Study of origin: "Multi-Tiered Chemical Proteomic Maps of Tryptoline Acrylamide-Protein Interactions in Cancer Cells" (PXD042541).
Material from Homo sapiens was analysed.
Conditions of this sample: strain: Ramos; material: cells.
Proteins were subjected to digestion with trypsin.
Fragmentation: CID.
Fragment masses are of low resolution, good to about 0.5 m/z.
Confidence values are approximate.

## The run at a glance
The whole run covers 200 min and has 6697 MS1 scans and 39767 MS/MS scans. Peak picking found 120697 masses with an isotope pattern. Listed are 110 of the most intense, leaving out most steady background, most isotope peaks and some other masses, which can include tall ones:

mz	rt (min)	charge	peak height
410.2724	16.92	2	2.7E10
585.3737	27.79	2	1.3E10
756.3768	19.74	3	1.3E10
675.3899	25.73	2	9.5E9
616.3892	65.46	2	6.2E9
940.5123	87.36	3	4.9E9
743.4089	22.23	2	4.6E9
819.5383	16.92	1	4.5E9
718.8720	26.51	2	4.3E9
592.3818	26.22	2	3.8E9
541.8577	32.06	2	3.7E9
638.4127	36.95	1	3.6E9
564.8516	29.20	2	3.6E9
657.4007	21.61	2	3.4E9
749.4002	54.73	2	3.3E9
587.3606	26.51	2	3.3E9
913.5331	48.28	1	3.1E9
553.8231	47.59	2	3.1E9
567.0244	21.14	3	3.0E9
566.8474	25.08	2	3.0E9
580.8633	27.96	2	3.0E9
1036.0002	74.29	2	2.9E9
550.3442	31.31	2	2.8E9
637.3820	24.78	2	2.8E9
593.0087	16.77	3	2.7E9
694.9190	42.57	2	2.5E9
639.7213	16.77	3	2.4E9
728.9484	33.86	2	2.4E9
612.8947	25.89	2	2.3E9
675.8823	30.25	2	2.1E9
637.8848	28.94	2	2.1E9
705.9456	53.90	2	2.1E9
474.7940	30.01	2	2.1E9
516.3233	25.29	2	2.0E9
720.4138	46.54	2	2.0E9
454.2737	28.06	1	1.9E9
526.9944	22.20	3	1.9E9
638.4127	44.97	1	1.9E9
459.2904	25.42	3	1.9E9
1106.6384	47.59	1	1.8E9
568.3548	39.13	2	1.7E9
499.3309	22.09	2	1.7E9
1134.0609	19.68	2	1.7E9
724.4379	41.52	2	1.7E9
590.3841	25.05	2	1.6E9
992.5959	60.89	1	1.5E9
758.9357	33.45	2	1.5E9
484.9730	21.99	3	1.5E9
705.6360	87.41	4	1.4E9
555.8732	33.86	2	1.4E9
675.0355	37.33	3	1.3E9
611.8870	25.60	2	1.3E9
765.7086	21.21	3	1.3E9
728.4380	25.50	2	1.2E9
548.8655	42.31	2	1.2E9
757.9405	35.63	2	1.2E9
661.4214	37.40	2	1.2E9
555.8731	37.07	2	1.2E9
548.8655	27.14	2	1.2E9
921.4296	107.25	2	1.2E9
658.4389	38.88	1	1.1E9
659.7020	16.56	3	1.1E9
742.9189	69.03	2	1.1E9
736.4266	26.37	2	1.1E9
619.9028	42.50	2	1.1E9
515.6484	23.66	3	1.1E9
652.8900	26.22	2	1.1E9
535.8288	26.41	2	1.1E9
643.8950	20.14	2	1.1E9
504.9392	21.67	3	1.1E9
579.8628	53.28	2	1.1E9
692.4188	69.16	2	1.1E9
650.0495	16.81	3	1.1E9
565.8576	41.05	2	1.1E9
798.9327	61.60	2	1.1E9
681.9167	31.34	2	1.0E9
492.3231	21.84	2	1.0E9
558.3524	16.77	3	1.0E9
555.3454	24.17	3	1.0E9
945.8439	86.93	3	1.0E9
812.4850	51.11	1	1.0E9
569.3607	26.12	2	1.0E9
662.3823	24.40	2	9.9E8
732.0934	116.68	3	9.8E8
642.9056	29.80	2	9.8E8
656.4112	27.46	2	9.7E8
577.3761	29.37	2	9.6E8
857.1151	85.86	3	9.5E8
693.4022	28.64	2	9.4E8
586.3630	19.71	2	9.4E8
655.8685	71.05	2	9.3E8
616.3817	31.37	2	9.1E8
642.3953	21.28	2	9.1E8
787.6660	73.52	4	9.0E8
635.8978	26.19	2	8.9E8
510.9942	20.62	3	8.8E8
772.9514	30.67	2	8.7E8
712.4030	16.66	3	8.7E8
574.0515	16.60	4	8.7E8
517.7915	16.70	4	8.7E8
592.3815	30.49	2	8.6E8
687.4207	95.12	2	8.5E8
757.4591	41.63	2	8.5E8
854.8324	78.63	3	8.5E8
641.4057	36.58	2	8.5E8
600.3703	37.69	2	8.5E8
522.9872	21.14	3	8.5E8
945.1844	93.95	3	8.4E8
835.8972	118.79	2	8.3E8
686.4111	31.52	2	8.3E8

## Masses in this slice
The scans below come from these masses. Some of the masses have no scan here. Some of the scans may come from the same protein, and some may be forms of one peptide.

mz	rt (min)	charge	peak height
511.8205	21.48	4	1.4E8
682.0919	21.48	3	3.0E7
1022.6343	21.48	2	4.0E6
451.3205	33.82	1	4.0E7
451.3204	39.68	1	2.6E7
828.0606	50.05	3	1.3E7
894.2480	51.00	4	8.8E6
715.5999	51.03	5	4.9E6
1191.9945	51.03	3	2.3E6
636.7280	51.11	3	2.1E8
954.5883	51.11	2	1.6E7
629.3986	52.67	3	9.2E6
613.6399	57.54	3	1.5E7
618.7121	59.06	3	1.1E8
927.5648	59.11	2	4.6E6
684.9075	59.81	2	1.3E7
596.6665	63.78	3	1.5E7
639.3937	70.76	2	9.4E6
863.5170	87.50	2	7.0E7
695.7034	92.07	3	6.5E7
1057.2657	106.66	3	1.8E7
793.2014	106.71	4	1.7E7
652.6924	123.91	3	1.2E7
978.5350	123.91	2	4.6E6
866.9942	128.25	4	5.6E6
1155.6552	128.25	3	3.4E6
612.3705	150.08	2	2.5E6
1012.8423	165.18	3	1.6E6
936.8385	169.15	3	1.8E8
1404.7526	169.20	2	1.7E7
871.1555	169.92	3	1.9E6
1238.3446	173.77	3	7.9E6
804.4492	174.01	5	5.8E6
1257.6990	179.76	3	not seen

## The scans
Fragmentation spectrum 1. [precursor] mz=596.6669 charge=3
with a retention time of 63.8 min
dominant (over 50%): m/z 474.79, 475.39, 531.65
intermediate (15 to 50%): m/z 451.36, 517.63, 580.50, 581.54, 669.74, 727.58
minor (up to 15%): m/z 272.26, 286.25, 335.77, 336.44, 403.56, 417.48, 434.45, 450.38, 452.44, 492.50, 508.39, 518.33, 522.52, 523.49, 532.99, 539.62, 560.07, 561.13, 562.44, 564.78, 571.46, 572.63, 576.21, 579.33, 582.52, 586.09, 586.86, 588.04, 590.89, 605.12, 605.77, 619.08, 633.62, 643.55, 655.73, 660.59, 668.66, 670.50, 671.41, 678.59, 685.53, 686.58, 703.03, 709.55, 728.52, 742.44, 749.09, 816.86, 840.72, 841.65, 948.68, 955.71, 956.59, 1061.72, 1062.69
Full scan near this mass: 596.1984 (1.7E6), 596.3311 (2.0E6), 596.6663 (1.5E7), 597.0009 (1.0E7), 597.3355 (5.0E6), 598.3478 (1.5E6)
Candidates, best first: {"[TMTpro]-EHVYDLFEK[TMTpro]": 0.99}
Peak labels: 451.36 y1; 580.50 y2; 727.58 y3; 840.72 y4; 955.71 y5; 560.07 y6²⁺; 571.46 b2; 286.25 b2²⁺; 335.77 b3²⁺; 417.48 b4²⁺; 948.68 b5; 474.79 b5²⁺; 1061.72 b6; 531.65 b6²⁺; 605.12 b7²⁺; 669.74 b8²⁺; 562.44 y2-H2O; 522.52 b6-H2O²⁺; 660.59 b8-H2O²⁺; 452.44 y1 isotope; 572.63 b2 isotope; 581.54 y2 isotope; 728.52 y3 isotope; 841.65 y4 isotope; 956.59 y5 isotope

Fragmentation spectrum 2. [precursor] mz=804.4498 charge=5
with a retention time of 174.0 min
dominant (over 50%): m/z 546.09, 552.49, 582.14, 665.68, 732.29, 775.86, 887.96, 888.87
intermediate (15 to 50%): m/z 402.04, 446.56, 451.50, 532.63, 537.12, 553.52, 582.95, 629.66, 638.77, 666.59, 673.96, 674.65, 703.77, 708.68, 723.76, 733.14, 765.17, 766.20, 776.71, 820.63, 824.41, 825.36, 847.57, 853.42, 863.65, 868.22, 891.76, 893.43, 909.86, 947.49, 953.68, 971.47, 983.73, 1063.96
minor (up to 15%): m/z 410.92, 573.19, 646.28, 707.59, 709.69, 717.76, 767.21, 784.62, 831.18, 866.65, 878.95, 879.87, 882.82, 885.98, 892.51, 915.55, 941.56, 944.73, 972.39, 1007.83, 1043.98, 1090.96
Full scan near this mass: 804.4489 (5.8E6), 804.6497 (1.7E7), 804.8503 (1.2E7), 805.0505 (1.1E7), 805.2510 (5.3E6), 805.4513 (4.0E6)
Candidates, best first: {"[TMTpro]-EATTLAN[Deamidated]GVLASLNLPAAIEDVSGDTVPQSILTK[TMTpro]": 0.65}
Peak labels: 451.50 y1; 552.49 y2; 665.68 y3; 1090.96 y7; 546.09 y7²⁺; 646.28 y9²⁺; 703.77 y10²⁺; 732.29 y11²⁺; 775.86 y12²⁺; 882.82 y14²⁺; 707.59 b4; 820.63 b5; 891.76 b6; 1063.96 b19²⁺; 553.52 y2 isotope; 666.59 y3 isotope

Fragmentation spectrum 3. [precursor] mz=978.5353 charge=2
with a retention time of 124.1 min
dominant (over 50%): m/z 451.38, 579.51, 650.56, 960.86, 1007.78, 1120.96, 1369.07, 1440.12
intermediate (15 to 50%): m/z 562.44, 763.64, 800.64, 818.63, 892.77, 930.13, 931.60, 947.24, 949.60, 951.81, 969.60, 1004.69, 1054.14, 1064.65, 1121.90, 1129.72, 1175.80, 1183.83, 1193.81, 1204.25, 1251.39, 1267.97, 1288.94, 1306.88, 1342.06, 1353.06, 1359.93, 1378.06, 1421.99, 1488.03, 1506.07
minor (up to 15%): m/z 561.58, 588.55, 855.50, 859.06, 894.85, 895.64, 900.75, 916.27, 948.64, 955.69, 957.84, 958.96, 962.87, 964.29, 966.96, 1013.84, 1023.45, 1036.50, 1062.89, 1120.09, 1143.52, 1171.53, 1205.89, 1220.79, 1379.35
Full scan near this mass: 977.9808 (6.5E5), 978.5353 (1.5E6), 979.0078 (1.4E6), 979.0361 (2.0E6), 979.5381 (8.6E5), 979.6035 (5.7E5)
Candidates, best first: {"TSQTVATFLDELAQK[TMTpro]": 0.99}
Peak labels: 451.38 y1; 579.51 y2; 650.56 y3; 763.64 y4; 892.77 y5; 1007.78 y6; 1120.96 y7; 1267.97 y8; 1369.07 y9; 1440.12 y10; 588.55 b6; 949.60 b9; 1064.65 b10; 1193.81 b11; 1306.88 b12; 1378.06 b13; 1506.07 b14; 1421.99 y10-H2O; 818.63 b8-H2O; 931.60 b9-H2O; 1175.80 b11-H2O; 1288.94 b12-H2O; 1359.93 b13-H2O; 1488.03 b14-H2O; 969.60 parent-H2O²⁺; 1121.90 y7 isotope

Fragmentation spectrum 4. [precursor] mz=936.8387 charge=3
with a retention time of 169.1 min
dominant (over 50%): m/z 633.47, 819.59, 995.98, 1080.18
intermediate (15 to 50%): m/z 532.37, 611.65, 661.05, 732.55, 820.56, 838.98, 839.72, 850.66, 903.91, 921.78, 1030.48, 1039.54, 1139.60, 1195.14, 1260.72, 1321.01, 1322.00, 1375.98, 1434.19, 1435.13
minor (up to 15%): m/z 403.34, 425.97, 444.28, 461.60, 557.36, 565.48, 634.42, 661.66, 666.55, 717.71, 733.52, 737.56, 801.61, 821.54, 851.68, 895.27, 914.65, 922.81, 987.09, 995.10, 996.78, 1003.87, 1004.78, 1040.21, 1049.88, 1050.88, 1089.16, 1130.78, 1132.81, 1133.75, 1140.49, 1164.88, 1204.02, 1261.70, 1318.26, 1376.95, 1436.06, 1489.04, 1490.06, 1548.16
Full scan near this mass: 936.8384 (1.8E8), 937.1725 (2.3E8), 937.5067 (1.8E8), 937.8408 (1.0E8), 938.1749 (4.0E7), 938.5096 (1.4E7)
Candidates, best first: {"[TMTpro]-FLTALAQDGVINEEALSVTELDR": 0.99}
Peak labels: 403.34 y3; 532.37 y4; 633.47 y5; 732.55 y6; 819.59 y7; 1003.87 y9; 1132.81 y10; 1375.98 y12; 1489.04 y13; 565.48 b2; 666.55 b3; 737.56 b4; 850.66 b5; 425.97 b5²⁺; 921.78 b6; 461.60 b6²⁺; 1049.88 b7; 1164.88 b8; 611.65 b9²⁺; 1321.01 b10; 661.05 b10²⁺; 1434.19 b11; 717.71 b11²⁺; 1548.16 b12; 838.98 b13²⁺; 903.91 b14²⁺; 995.98 b16²⁺; 1039.54 b17²⁺; 1139.60 b19²⁺; 1204.02 b20²⁺; 801.61 y7-H2O; 914.65 y8-H2O; 1030.48 b17-H2O²⁺; 634.42 y5 isotope; 733.52 y6 isotope; 820.56 y7 isotope; 851.68 b5 isotope; 922.81 b6 isotope; 1004.78 y9 isotope; 1050.88 b7 isotope; 1133.75 y10 isotope; 1322.00 b10 isotope; 1376.95 y12 isotope; 1435.13 b11 isotope; 1490.06 y13 isotope

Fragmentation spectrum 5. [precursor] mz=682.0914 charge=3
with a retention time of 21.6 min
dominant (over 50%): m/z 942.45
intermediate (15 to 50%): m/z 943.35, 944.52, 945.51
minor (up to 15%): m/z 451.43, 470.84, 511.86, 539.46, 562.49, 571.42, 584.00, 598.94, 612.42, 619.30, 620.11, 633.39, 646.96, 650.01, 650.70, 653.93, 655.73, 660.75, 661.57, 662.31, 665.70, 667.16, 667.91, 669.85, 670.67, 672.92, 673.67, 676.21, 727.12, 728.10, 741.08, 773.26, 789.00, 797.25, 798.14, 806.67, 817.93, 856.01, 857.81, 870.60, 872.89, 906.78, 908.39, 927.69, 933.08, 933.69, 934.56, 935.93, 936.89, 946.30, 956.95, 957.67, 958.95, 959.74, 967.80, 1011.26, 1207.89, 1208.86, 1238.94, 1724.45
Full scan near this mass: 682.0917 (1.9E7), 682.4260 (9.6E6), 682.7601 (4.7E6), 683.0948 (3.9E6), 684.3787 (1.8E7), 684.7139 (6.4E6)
Candidates, best first: {"[TMTpro]-K[TMTpro]TERDELLK[TMTpro]": 0.90}
Peak labels: 451.43 y1; 806.67 y4; 539.46 y6²⁺; 967.80 b3; 562.49 b4²⁺; 620.11 b5²⁺; 741.08 b7²⁺

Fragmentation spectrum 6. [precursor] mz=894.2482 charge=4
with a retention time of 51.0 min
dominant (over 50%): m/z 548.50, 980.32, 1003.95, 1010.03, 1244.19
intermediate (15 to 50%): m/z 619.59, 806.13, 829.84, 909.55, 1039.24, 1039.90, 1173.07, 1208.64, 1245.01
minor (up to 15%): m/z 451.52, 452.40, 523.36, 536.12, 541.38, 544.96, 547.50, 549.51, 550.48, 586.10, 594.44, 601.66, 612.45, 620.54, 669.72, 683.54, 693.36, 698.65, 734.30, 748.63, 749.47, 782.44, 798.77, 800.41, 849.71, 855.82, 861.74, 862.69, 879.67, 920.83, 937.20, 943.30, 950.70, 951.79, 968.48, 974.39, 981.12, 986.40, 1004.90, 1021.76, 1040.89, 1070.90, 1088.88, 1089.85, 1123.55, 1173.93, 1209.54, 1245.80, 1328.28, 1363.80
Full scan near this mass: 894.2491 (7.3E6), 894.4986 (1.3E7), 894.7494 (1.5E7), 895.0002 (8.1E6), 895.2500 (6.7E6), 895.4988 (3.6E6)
Candidates, best first: {"[TMTpro]-ALQRPSAAAPQAENGPAAAPAVAAPAATEAPK[TMTpro]": 0.99}
Peak labels: 451.52 y1; 548.50 y2; 619.59 y3; 748.63 y4; 849.71 y5; 920.83 y6; 1088.88 y8; 586.10 b9²⁺; 1003.95 b18²⁺; 1039.24 b19²⁺; 1173.07 b22²⁺; 1208.64 b23²⁺; 549.51 y2 isotope; 620.54 y3 isotope; 1089.85 y8 isotope

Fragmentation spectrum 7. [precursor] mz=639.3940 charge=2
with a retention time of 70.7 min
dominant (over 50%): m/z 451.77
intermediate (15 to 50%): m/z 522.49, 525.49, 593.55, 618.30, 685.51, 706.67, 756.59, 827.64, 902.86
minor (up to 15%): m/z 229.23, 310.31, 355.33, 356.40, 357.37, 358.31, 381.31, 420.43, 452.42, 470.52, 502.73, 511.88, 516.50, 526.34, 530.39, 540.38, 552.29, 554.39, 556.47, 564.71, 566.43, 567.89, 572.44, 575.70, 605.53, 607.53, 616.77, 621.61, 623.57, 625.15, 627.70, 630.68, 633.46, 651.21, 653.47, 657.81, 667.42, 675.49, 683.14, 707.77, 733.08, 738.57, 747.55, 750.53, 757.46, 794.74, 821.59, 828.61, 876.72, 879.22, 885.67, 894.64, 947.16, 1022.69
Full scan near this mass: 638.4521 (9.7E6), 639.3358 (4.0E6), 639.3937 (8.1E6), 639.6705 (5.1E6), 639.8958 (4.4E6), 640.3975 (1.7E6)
Candidates, best first: {"EVFPVLAAK[TMTpro]": 0.99}
Peak labels: 522.49 y2; 593.55 y3; 706.67 y4; 902.86 y6; 451.77 y6²⁺; 525.49 y7²⁺; 229.23 b2; 572.44 b5; 685.51 b6; 756.59 b7; 827.64 b8; 554.39 b5-H2O; 667.42 b6-H2O; 738.57 b7-H2O; 707.77 y4 isotope; 757.46 b7 isotope; 828.61 b8 isotope

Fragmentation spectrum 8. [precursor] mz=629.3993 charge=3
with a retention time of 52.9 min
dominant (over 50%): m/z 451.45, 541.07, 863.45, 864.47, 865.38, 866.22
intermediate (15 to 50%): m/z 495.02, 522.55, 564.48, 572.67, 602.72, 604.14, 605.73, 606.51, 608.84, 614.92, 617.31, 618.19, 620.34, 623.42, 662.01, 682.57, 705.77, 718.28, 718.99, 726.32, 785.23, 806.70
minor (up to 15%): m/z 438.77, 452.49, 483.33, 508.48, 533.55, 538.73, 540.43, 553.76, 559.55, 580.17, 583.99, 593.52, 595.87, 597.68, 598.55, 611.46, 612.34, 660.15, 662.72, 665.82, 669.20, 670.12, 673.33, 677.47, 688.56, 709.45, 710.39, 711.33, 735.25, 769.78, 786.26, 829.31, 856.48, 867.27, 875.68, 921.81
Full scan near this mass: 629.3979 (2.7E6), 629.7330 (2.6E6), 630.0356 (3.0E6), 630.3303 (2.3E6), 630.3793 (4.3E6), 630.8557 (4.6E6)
Candidates, best first: {"[TMTpro]-LK[TMTpro]DDEILK[TMTpro]": 0.95}
Peak labels: 451.45 y1; 564.48 y2; 677.47 y3; 806.70 y4; 735.25 y7²⁺; 541.07 b4²⁺; 605.73 b5²⁺; 662.01 b6²⁺; 452.49 y1 isotope

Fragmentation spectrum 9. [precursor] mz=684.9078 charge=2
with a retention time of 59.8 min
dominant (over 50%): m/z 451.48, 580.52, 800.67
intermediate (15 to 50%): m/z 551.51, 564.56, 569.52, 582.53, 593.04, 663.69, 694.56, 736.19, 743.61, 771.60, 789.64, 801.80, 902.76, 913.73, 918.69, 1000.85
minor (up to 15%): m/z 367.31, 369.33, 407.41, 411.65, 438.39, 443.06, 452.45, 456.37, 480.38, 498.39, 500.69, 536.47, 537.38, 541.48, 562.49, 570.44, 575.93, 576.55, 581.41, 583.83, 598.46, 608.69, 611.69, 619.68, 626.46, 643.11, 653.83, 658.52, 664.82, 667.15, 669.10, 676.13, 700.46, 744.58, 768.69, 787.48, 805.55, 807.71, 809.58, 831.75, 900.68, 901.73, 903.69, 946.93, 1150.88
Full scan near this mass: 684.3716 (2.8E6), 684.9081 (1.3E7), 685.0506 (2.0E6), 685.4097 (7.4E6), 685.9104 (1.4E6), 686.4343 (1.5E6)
Candidates, best first: {"LALASLGYEK[TMTpro]": 0.99}
Peak labels: 451.48 y1; 580.52 y2; 743.61 y3; 800.67 y4; 913.73 y5; 1000.85 y6; 536.47 y7²⁺; 593.04 y8²⁺; 369.33 b4; 456.37 b5; 569.52 b6; 626.46 b7; 789.64 b8; 918.69 b9; 562.49 y2-H2O; 438.39 b5-H2O; 551.51 b6-H2O; 771.60 b8-H2O; 900.68 b9-H2O; 676.13 parent-H2O²⁺; 452.45 y1 isotope; 570.44 b6 isotope; 581.41 y2 isotope; 744.58 y3 isotope; 801.80 y4 isotope; 901.73 b9-H2O isotope

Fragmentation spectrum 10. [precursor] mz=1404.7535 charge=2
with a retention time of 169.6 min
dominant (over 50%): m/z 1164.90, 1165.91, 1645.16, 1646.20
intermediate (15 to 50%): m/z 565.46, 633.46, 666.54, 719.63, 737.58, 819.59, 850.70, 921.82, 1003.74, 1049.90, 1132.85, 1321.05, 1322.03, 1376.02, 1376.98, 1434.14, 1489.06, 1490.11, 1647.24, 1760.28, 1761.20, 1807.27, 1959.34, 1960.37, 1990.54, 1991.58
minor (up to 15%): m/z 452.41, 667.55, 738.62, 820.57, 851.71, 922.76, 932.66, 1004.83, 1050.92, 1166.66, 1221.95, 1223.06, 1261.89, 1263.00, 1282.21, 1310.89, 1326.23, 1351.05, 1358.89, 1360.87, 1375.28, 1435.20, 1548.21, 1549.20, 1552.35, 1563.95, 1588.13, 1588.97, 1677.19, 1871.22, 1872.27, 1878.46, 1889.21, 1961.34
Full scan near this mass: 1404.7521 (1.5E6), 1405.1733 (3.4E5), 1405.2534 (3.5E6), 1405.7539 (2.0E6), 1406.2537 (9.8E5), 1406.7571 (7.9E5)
The same neutral mass as scan 4, in a different charge state and at about the same time. The peaks in common include that scan's b11, b12, y5, y7, y9, y10, y12 and y13.
Candidates, best first: {"[TMTpro]-FLTALAQDGVINEEALSVTELDR": 0.99}
Peak labels: 633.46 y5; 819.59 y7; 932.66 y8; 1003.74 y9; 1132.85 y10; 1261.89 y11; 1376.02 y12; 1489.06 y13; 1588.13 y14; 1645.16 y15; 1760.28 y16; 1959.34 y18; 452.41 b1; 565.46 b2; 666.54 b3; 737.58 b4; 850.70 b5; 921.82 b6; 1049.90 b7; 1164.90 b8; 1221.95 b9; 1321.05 b10; 1434.14 b11; 1548.21 b12; 1677.19 b13; 1990.54 b16; 1358.89 y12-NH3; 1871.22 y17-NH3; 719.63 b4-H2O; 667.55 b3 isotope; 738.62 b4 isotope; 820.57 y7 isotope; 851.71 b5 isotope; 922.76 b6 isotope; 1004.83 y9 isotope; 1050.92 b7 isotope; 1165.91 b8 isotope; 1223.06 b9 isotope; 1263.00 y11 isotope; 1322.03 b10 isotope; 1376.98 y12 isotope; 1435.20 b11 isotope; 1549.20 b12 isotope; 1588.97 y14 isotope; 1646.20 y15 isotope; 1761.20 y16 isotope; 1872.27 y17-NH3 isotope; 1960.37 y18 isotope; 1991.58 b16 isotope

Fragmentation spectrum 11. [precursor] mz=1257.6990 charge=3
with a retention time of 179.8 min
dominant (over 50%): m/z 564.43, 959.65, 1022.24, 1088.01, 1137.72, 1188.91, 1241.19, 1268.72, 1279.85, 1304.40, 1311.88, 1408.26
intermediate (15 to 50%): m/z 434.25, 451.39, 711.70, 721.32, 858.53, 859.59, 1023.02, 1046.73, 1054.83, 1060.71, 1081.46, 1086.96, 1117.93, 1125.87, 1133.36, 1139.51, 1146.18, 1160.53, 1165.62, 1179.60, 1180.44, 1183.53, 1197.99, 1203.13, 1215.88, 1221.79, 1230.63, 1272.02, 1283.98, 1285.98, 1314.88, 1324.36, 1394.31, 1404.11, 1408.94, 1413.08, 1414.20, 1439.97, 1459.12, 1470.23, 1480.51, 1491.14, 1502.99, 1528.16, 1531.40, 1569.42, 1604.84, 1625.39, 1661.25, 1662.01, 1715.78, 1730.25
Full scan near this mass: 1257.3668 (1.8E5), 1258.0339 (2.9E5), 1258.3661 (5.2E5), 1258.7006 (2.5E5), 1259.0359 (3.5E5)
Candidates, best first: {"[TMTpro]-EPTVDISPDTVGTLSLIMLAQAQEVFFLK[TMTpro]": 0.90}
Peak labels: 451.39 y1; 564.43 y2; 711.70 y3; 858.53 y4; 1086.96 y6; 1285.98 y8; 1314.88 y21²⁺; 434.25 b1; 959.65 b6; 1046.73 b7; 1088.01 b18²⁺; 1179.60 b20²⁺; 1604.84 b27²⁺; 1661.25 b28²⁺

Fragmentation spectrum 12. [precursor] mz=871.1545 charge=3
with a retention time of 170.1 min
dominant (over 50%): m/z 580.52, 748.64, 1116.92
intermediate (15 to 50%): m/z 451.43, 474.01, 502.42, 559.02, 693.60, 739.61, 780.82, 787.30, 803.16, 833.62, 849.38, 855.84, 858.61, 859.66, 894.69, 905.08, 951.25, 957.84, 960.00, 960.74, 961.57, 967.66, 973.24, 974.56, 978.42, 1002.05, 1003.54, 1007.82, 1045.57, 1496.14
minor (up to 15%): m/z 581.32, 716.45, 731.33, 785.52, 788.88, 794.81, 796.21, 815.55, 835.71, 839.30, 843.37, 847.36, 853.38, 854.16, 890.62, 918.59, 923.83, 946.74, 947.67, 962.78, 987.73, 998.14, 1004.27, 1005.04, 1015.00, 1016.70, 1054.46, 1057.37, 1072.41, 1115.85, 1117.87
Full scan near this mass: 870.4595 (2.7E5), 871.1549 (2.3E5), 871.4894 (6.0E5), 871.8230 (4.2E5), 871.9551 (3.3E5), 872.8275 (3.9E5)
Candidates, best first: {"[TMTpro]-TLQELGGLPEDFLNSLEK[TMTpro]": 0.99}
Peak labels: 451.43 y1; 580.52 y2; 693.60 y3; 780.82 y4; 894.69 y5; 1007.82 y6; 1496.14 y10; 748.64 y10²⁺; 833.62 y12²⁺; 946.74 b6; 1003.54 b7; 1116.92 b8; 803.16 b12²⁺; 859.66 b13²⁺; 960.00 b15²⁺; 1016.70 b16²⁺; 951.25 b15-H2O²⁺; 1072.41 b17-H2O²⁺; 581.32 y2 isotope; 1117.87 b8 isotope

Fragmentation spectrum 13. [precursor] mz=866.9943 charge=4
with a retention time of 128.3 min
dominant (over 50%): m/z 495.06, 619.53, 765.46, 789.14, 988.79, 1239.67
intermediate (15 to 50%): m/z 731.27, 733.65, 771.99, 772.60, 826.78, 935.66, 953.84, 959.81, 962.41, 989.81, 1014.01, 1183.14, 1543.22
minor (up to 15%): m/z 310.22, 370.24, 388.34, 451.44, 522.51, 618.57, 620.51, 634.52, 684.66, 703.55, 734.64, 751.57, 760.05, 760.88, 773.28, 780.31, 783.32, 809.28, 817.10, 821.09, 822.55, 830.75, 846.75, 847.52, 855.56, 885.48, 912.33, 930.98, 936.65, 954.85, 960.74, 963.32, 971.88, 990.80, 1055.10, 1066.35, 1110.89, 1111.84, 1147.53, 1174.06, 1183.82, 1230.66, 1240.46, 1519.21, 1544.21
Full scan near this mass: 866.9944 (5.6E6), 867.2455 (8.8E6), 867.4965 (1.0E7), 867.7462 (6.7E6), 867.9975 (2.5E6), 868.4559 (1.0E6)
Candidates, best first: {"[TMTpro]-DTIVLLC[Trioxidation]K[TMTpro]PEPELNAAIPSANPAK[TMTpro]": 0.90}
Peak labels: 451.44 y1; 522.51 y2; 619.53 y3; 988.79 y7; 495.06 y7²⁺; 962.41 y16²⁺; 634.52 b3; 846.75 b5; 959.81 b6; 1110.89 b7; 1543.22 b8; 771.99 b8²⁺; 885.48 b10²⁺; 1147.53 b15²⁺; 1183.14 b16²⁺; 1239.67 b17²⁺; 733.65 y4 or b4; 620.51 y3 isotope; 960.74 b6 isotope; 989.81 y7 isotope; 1544.21 b8 isotope

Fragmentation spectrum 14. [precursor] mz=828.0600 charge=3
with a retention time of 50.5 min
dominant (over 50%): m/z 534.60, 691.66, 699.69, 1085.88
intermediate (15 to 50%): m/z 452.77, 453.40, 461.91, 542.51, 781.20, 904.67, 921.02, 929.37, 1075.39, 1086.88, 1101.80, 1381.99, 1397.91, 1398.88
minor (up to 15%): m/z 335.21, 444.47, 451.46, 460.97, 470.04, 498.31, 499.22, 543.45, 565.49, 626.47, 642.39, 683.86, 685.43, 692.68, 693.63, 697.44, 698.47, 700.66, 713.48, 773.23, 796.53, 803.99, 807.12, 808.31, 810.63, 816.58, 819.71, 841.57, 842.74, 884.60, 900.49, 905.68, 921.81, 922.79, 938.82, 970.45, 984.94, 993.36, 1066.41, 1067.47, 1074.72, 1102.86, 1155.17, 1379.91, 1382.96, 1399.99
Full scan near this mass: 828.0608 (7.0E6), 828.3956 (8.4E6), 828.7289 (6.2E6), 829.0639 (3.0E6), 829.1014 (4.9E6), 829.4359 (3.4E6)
Candidates, best first: {"[TMTpro]-FIQQTYP[Oxidation]SGGEEQAQYC[Carbamidomethyl]R": 0.65}
Peak labels: 335.21 y2; 498.31 y3; 626.47 y4; 697.44 y5; 542.51 y8²⁺; 1397.91 y12; 699.69 y12²⁺; 781.20 y13²⁺; 452.77 b1; 565.49 b2; 693.63 b3; 1085.88 b6; 929.37 b14²⁺; 993.36 b15²⁺; 1074.72 b16²⁺; 904.67 b5-H2O; 1381.99 b10-H2O; 691.66 b10-H2O²⁺; 884.60 b13-H2O²⁺; 698.47 y5 isotope; 1086.88 b6 isotope; 1382.96 b10-H2O isotope; 1398.88 y12 isotope

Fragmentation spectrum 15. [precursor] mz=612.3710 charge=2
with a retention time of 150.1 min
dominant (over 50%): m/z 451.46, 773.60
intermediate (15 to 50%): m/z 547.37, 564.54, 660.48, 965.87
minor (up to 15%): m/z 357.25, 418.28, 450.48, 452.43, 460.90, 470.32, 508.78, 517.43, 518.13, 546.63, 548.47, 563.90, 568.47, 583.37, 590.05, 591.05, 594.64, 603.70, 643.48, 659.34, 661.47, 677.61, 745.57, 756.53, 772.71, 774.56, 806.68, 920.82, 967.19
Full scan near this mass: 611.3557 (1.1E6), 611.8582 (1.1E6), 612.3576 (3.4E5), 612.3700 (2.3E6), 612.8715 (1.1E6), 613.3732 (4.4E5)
Candidates, best first: {"[TMTpro]-IQ[Deamidated]LIFER": 0.99}
Peak labels: 451.46 y3; 564.54 y4; 677.61 y5; 547.37 b2; 660.48 b3; 773.60 b4; 756.53 b4-NH3; 603.70 parent-H2O²⁺; 452.43 y3 isotope; 548.47 b2 isotope; 661.47 b3 isotope; 774.56 b4 isotope

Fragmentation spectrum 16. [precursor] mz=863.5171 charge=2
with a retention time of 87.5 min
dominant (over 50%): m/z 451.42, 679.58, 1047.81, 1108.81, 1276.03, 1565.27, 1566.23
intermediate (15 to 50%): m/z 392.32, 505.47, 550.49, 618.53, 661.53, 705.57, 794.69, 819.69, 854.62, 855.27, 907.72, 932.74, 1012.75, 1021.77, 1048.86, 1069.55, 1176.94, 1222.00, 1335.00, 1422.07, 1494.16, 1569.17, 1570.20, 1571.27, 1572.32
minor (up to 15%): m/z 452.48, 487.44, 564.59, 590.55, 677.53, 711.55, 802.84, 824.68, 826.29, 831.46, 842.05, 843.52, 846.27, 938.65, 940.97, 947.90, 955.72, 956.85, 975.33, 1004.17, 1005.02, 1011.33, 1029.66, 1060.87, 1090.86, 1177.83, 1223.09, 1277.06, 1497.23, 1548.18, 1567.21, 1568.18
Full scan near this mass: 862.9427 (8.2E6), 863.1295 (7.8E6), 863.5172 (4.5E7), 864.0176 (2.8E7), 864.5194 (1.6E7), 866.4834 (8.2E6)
Candidates, best first: {"[TMTpro]-SLLSNLDEVK[TMTpro]": 0.99}
Peak labels: 451.42 y1; 550.49 y2; 679.58 y3; 794.69 y4; 907.72 y5; 1021.77 y6; 1108.81 y7; 1222.00 y8; 1335.00 y9; 392.32 b1; 505.47 b2; 618.53 b3; 705.57 b4; 819.69 b5; 932.74 b6; 1047.81 b7; 1176.94 b8; 1276.03 b9; 661.53 y3-H2O; 1090.86 y7-H2O; 487.44 b2-H2O; 1029.66 b7-H2O; 590.55 a3; 677.53 a4; 854.62 parent-H2O²⁺; 452.48 y1 isotope; 1048.86 b7 isotope; 1177.83 b8 isotope; 1223.09 y8 isotope; 1277.06 b9 isotope

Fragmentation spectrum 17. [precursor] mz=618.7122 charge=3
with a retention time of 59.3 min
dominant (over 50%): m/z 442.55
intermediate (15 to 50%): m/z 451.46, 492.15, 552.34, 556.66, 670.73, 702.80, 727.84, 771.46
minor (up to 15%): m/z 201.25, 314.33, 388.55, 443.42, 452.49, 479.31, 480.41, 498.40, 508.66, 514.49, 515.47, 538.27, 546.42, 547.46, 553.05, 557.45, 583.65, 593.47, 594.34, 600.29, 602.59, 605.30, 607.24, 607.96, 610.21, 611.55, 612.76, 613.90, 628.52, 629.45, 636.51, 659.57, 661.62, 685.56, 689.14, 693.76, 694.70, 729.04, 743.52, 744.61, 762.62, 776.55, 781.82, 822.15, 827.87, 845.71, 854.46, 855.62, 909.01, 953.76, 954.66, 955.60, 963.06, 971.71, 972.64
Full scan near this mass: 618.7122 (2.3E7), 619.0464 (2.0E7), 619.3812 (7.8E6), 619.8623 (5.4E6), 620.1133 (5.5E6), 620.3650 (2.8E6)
Candidates, best first: {"SLLSNLDEVK[TMTpro]K[TMTpro]": 0.99}
Peak labels: 451.46 y1; 442.55 y2²⁺; 492.15 y3²⁺; 556.66 y4²⁺; 613.90 y5²⁺; 670.73 y6²⁺; 727.84 y7²⁺; 771.46 y8²⁺; 552.34 y9³⁺; 314.33 b3; 743.52 b7; 702.80 b10²⁺; 605.30 y5-H2O²⁺ or y5-NH3²⁺; 452.49 y1 isotope

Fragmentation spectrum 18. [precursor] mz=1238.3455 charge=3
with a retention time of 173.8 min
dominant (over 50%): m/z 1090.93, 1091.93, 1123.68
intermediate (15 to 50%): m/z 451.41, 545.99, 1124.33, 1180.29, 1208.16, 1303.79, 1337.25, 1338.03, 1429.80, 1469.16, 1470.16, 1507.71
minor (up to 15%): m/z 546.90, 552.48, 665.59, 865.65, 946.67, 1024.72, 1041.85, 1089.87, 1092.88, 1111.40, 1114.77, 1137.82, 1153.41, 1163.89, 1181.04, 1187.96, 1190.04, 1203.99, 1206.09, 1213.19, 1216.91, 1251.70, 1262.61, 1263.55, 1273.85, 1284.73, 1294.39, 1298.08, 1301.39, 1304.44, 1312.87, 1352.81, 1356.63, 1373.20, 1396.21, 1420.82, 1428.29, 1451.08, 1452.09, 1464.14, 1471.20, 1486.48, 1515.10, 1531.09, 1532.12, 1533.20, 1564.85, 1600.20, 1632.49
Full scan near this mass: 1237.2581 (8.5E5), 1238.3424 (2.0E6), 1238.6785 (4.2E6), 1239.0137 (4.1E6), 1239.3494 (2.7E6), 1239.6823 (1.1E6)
Candidates, best first: {"EATTLANGVLASLNLPAAIEDVSGDTVPQSILTK[TMTpro]": 0.90}
Peak labels: 451.41 y1; 552.48 y2; 665.59 y3; 865.65 y5; 1090.93 y7; 545.99 y7²⁺; 1190.04 y8; 1041.85 b11; 1273.85 y9-NH3; 1532.12 y12-H2O; 1451.08 b15-H2O; 1091.93 y7 isotope; 1533.20 y12-H2O isotope

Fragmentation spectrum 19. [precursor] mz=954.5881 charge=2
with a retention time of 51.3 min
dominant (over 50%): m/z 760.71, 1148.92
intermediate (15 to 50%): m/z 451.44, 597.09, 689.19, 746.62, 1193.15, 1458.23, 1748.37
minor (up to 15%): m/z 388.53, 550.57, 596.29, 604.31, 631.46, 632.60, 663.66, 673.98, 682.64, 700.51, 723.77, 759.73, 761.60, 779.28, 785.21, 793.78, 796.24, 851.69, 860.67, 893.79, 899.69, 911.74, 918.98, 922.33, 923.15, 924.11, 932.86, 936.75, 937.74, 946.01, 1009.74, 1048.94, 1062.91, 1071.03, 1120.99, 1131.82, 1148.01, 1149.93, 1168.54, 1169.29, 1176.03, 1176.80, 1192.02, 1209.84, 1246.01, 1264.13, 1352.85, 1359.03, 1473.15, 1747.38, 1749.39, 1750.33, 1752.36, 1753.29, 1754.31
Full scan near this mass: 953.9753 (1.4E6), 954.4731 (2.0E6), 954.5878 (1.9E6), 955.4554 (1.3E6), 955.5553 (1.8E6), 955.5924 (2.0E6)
Candidates, best first: {"TSEVDLAK[TMTpro]PLVK[TMTpro]": 0.99}
Peak labels: 451.44 y1; 550.57 y2; 663.66 y3; 760.71 y4; 1193.15 y5; 1264.13 y6; 632.60 y6²⁺; 689.19 y7²⁺; 746.62 y8²⁺; 796.24 y9²⁺; 1148.92 b8; 1246.01 b9; 1359.03 b10; 1458.23 b11; 1176.03 y5-NH3; 1131.82 b8-NH3; 946.01 parent-H2O²⁺; 761.60 y4 isotope; 1149.93 b8 isotope

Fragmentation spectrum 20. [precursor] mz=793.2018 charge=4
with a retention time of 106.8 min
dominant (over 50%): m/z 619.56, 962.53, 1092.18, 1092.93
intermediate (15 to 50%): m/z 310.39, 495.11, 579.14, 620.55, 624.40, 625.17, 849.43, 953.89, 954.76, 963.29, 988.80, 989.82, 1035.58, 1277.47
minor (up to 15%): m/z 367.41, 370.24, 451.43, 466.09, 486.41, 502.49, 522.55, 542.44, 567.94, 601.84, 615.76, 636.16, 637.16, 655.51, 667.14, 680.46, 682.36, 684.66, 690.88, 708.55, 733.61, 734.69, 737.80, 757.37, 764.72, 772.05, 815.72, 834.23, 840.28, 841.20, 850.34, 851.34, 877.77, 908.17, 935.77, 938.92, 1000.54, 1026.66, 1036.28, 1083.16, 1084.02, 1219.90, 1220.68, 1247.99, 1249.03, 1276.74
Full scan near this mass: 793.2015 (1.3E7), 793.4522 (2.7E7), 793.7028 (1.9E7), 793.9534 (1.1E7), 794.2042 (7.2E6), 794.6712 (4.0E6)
Compared with scan 13, the neutral mass is about 295.17 Da lighter. The peaks in common include that scan's y1, y2, y3, y7 and y7²⁺. Shifted by that mass, divided by the ion's charge: scan 13's b7 to 815.72, b8 to 1247.99, b8²⁺ to 624.40, b10²⁺ to 737.80.
Candidates, best first: {"DTIVLLC[Carbamidomethyl]K[TMTpro]PEPELNAAIPSANPAK[TMTpro]": 0.90}
Peak labels: 451.43 y1; 522.55 y2; 619.56 y3; 310.39 y3²⁺; 733.61 y4; 367.41 y4²⁺; 988.80 y7; 495.11 y7²⁺; 849.43 y14²⁺; 542.44 b5; 655.51 b6; 815.72 b7; 1247.99 b8; 624.40 b8²⁺; 737.80 b10²⁺; 840.28 y14-H2O²⁺; 620.55 y3 isotope; 734.69 y4 isotope; 1249.03 b8 isotope

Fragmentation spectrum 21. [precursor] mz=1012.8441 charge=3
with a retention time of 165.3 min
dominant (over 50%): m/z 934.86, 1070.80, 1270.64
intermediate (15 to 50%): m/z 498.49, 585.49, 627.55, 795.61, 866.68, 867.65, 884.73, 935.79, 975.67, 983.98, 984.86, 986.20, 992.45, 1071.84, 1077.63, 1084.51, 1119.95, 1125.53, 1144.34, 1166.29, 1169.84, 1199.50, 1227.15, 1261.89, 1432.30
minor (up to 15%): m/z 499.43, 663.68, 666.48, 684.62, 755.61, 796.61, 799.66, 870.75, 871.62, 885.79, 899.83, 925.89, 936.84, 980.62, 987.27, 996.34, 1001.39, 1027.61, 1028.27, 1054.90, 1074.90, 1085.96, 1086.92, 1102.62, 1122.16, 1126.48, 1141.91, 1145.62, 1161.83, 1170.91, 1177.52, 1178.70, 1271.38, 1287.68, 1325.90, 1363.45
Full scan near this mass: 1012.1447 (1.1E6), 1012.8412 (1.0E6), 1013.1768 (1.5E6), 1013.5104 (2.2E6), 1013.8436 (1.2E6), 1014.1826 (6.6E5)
Candidates, best first: {"[TMTpro]-DFVEAPSQM[Oxidation]LENWVWEQEPLLR": 0.99}
Peak labels: 498.49 y4; 627.55 y5; 755.61 y6; 884.73 y7; 1070.80 y8; 1169.84 y9; 585.49 y9²⁺; 666.48 b3; 795.61 b4; 866.68 b5; 1178.70 b8; 1325.90 b9; 934.86 b13²⁺; 983.98 b14²⁺; 1141.91 b16²⁺; 499.43 y4 isotope; 796.61 b4 isotope; 885.79 y7 isotope; 1071.84 y8 isotope; 1170.91 y9 isotope

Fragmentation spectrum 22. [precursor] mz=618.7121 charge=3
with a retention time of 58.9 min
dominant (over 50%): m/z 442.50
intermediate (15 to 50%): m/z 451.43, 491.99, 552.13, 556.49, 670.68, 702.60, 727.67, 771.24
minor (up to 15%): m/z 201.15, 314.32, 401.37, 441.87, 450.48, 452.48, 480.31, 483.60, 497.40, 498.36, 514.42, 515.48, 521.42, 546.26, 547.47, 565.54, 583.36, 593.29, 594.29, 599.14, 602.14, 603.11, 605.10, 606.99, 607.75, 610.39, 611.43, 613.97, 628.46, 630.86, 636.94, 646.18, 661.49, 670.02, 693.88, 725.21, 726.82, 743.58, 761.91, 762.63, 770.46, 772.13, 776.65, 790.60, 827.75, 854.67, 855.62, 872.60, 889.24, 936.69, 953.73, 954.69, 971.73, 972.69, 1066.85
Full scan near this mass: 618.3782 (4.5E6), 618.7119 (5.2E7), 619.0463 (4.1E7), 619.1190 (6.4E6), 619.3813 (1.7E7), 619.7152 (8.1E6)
Same precursor as scan 17 and at about the same time. Shared peaks include scan 17's y2²⁺, y3²⁺, y4²⁺, y5²⁺, y6²⁺, y7²⁺, y8²⁺ and y9³⁺.
Candidates, best first: {"SLLSNLDEVK[TMTpro]K[TMTpro]": 0.99}
Peak labels: 451.43 y1; 442.50 y2²⁺; 491.99 y3²⁺; 556.49 y4²⁺; 613.97 y5²⁺; 670.68 y6²⁺; 727.67 y7²⁺; 771.24 y8²⁺; 827.75 y9²⁺; 552.13 y9³⁺; 314.32 b3; 401.37 b4; 628.46 b6; 743.58 b7; 872.60 b8; 971.73 b9; 702.60 b10²⁺; 546.26 y9-H2O³⁺; 452.48 y1 isotope; 972.69 b9 isotope

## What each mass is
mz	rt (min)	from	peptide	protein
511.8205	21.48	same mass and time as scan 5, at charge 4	[TMTpro]-K[TMTpro]TERDELLK[TMTpro]	PDCD6IP
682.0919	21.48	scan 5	[TMTpro]-K[TMTpro]TERDELLK[TMTpro]	PDCD6IP
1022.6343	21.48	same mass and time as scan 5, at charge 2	[TMTpro]-K[TMTpro]TERDELLK[TMTpro]	PDCD6IP
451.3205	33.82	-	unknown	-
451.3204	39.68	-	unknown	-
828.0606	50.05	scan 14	[TMTpro]-FIQQTYP[Oxidation]SGGEEQAQYC[Carbamidomethyl]R (uncertain)	PDCD6IP, if the peptide is right
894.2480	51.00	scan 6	[TMTpro]-ALQRPSAAAPQAENGPAAAPAVAAPAATEAPK[TMTpro]	SART3
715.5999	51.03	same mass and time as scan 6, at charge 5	[TMTpro]-ALQRPSAAAPQAENGPAAAPAVAAPAATEAPK[TMTpro]	SART3
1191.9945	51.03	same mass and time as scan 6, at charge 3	[TMTpro]-ALQRPSAAAPQAENGPAAAPAVAAPAATEAPK[TMTpro]	SART3
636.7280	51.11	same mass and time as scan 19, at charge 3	TSEVDLAK[TMTpro]PLVK[TMTpro]	PDCD6IP
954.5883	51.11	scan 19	TSEVDLAK[TMTpro]PLVK[TMTpro]	PDCD6IP
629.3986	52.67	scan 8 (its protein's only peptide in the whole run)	[TMTpro]-LK[TMTpro]DDEILK[TMTpro]	SEL1L3 (rests on one peptide)
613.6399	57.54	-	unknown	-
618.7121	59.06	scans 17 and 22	SLLSNLDEVK[TMTpro]K[TMTpro]	PDCD6IP
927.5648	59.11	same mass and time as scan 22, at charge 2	SLLSNLDEVK[TMTpro]K[TMTpro]	PDCD6IP
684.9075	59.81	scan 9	LALASLGYEK[TMTpro]	PDCD6IP
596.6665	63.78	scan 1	[TMTpro]-EHVYDLFEK[TMTpro]	SART3
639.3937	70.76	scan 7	EVFPVLAAK[TMTpro]	PDCD6IP
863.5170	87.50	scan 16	[TMTpro]-SLLSNLDEVK[TMTpro]	PDCD6IP
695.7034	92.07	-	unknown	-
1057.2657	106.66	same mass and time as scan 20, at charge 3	DTIVLLC[Carbamidomethyl]K[TMTpro]PEPELNAAIPSANPAK[TMTpro]	PDCD6IP
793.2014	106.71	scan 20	DTIVLLC[Carbamidomethyl]K[TMTpro]PEPELNAAIPSANPAK[TMTpro]	PDCD6IP
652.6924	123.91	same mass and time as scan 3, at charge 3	TSQTVATFLDELAQK[TMTpro]	THOP1
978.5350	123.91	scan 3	TSQTVATFLDELAQK[TMTpro]	THOP1
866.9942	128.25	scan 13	[TMTpro]-DTIVLLC[Trioxidation]K[TMTpro]PEPELNAAIPSANPAK[TMTpro]	PDCD6IP
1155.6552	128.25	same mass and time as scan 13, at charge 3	[TMTpro]-DTIVLLC[Trioxidation]K[TMTpro]PEPELNAAIPSANPAK[TMTpro]	PDCD6IP
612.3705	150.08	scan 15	[TMTpro]-IQ[Deamidated]LIFER	SART3
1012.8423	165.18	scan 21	[TMTpro]-DFVEAPSQM[Oxidation]LENWVWEQEPLLR	THOP1
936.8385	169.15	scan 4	[TMTpro]-FLTALAQDGVINEEALSVTELDR	PDCD6IP
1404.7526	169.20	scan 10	[TMTpro]-FLTALAQDGVINEEALSVTELDR	PDCD6IP
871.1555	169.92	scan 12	[TMTpro]-TLQELGGLPEDFLNSLEK[TMTpro]	THOP1
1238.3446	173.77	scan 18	EATTLANGVLASLNLPAAIEDVSGDTVPQSILTK[TMTpro]	PDCD6IP
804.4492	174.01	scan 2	[TMTpro]-EATTLAN[Deamidated]GVLASLNLPAAIEDVSGDTVPQSILTK[TMTpro] (uncertain)	PDCD6IP, if the peptide is right
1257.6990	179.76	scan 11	[TMTpro]-EPTVDISPDTVGTLSLIMLAQAQEVFFLK[TMTpro]	PDCD6IP

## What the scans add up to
- Scans 1, 6 and 15: 3 peptides of Spliceosome associated factor 3, U4/U6 recycling protein (SART3, Q15020). These scans cover residues 167-175, 329-335 and 919-950 of its 963 residues.
- Scans 3, 12 and 21: 3 peptides of Thimet oligopeptidase (THOP1, P52888). These scans cover residues 192-209, 287-301 and 499-520 of its 689 residues.
- Scans 4, 5, 7, 9, 10, 11, 13, 16, 17, 18, 19, 20 and 22: 10 peptides of Programmed cell death 6-interacting protein (PDCD6IP, Q8WUM4). These scans cover residues 12-23, 111-120, 174-202, 240-248, 387-420, 518-541, 554-564, 584-606 and 699-707 of its 868 residues. Scans 2 and 14 may belong here too.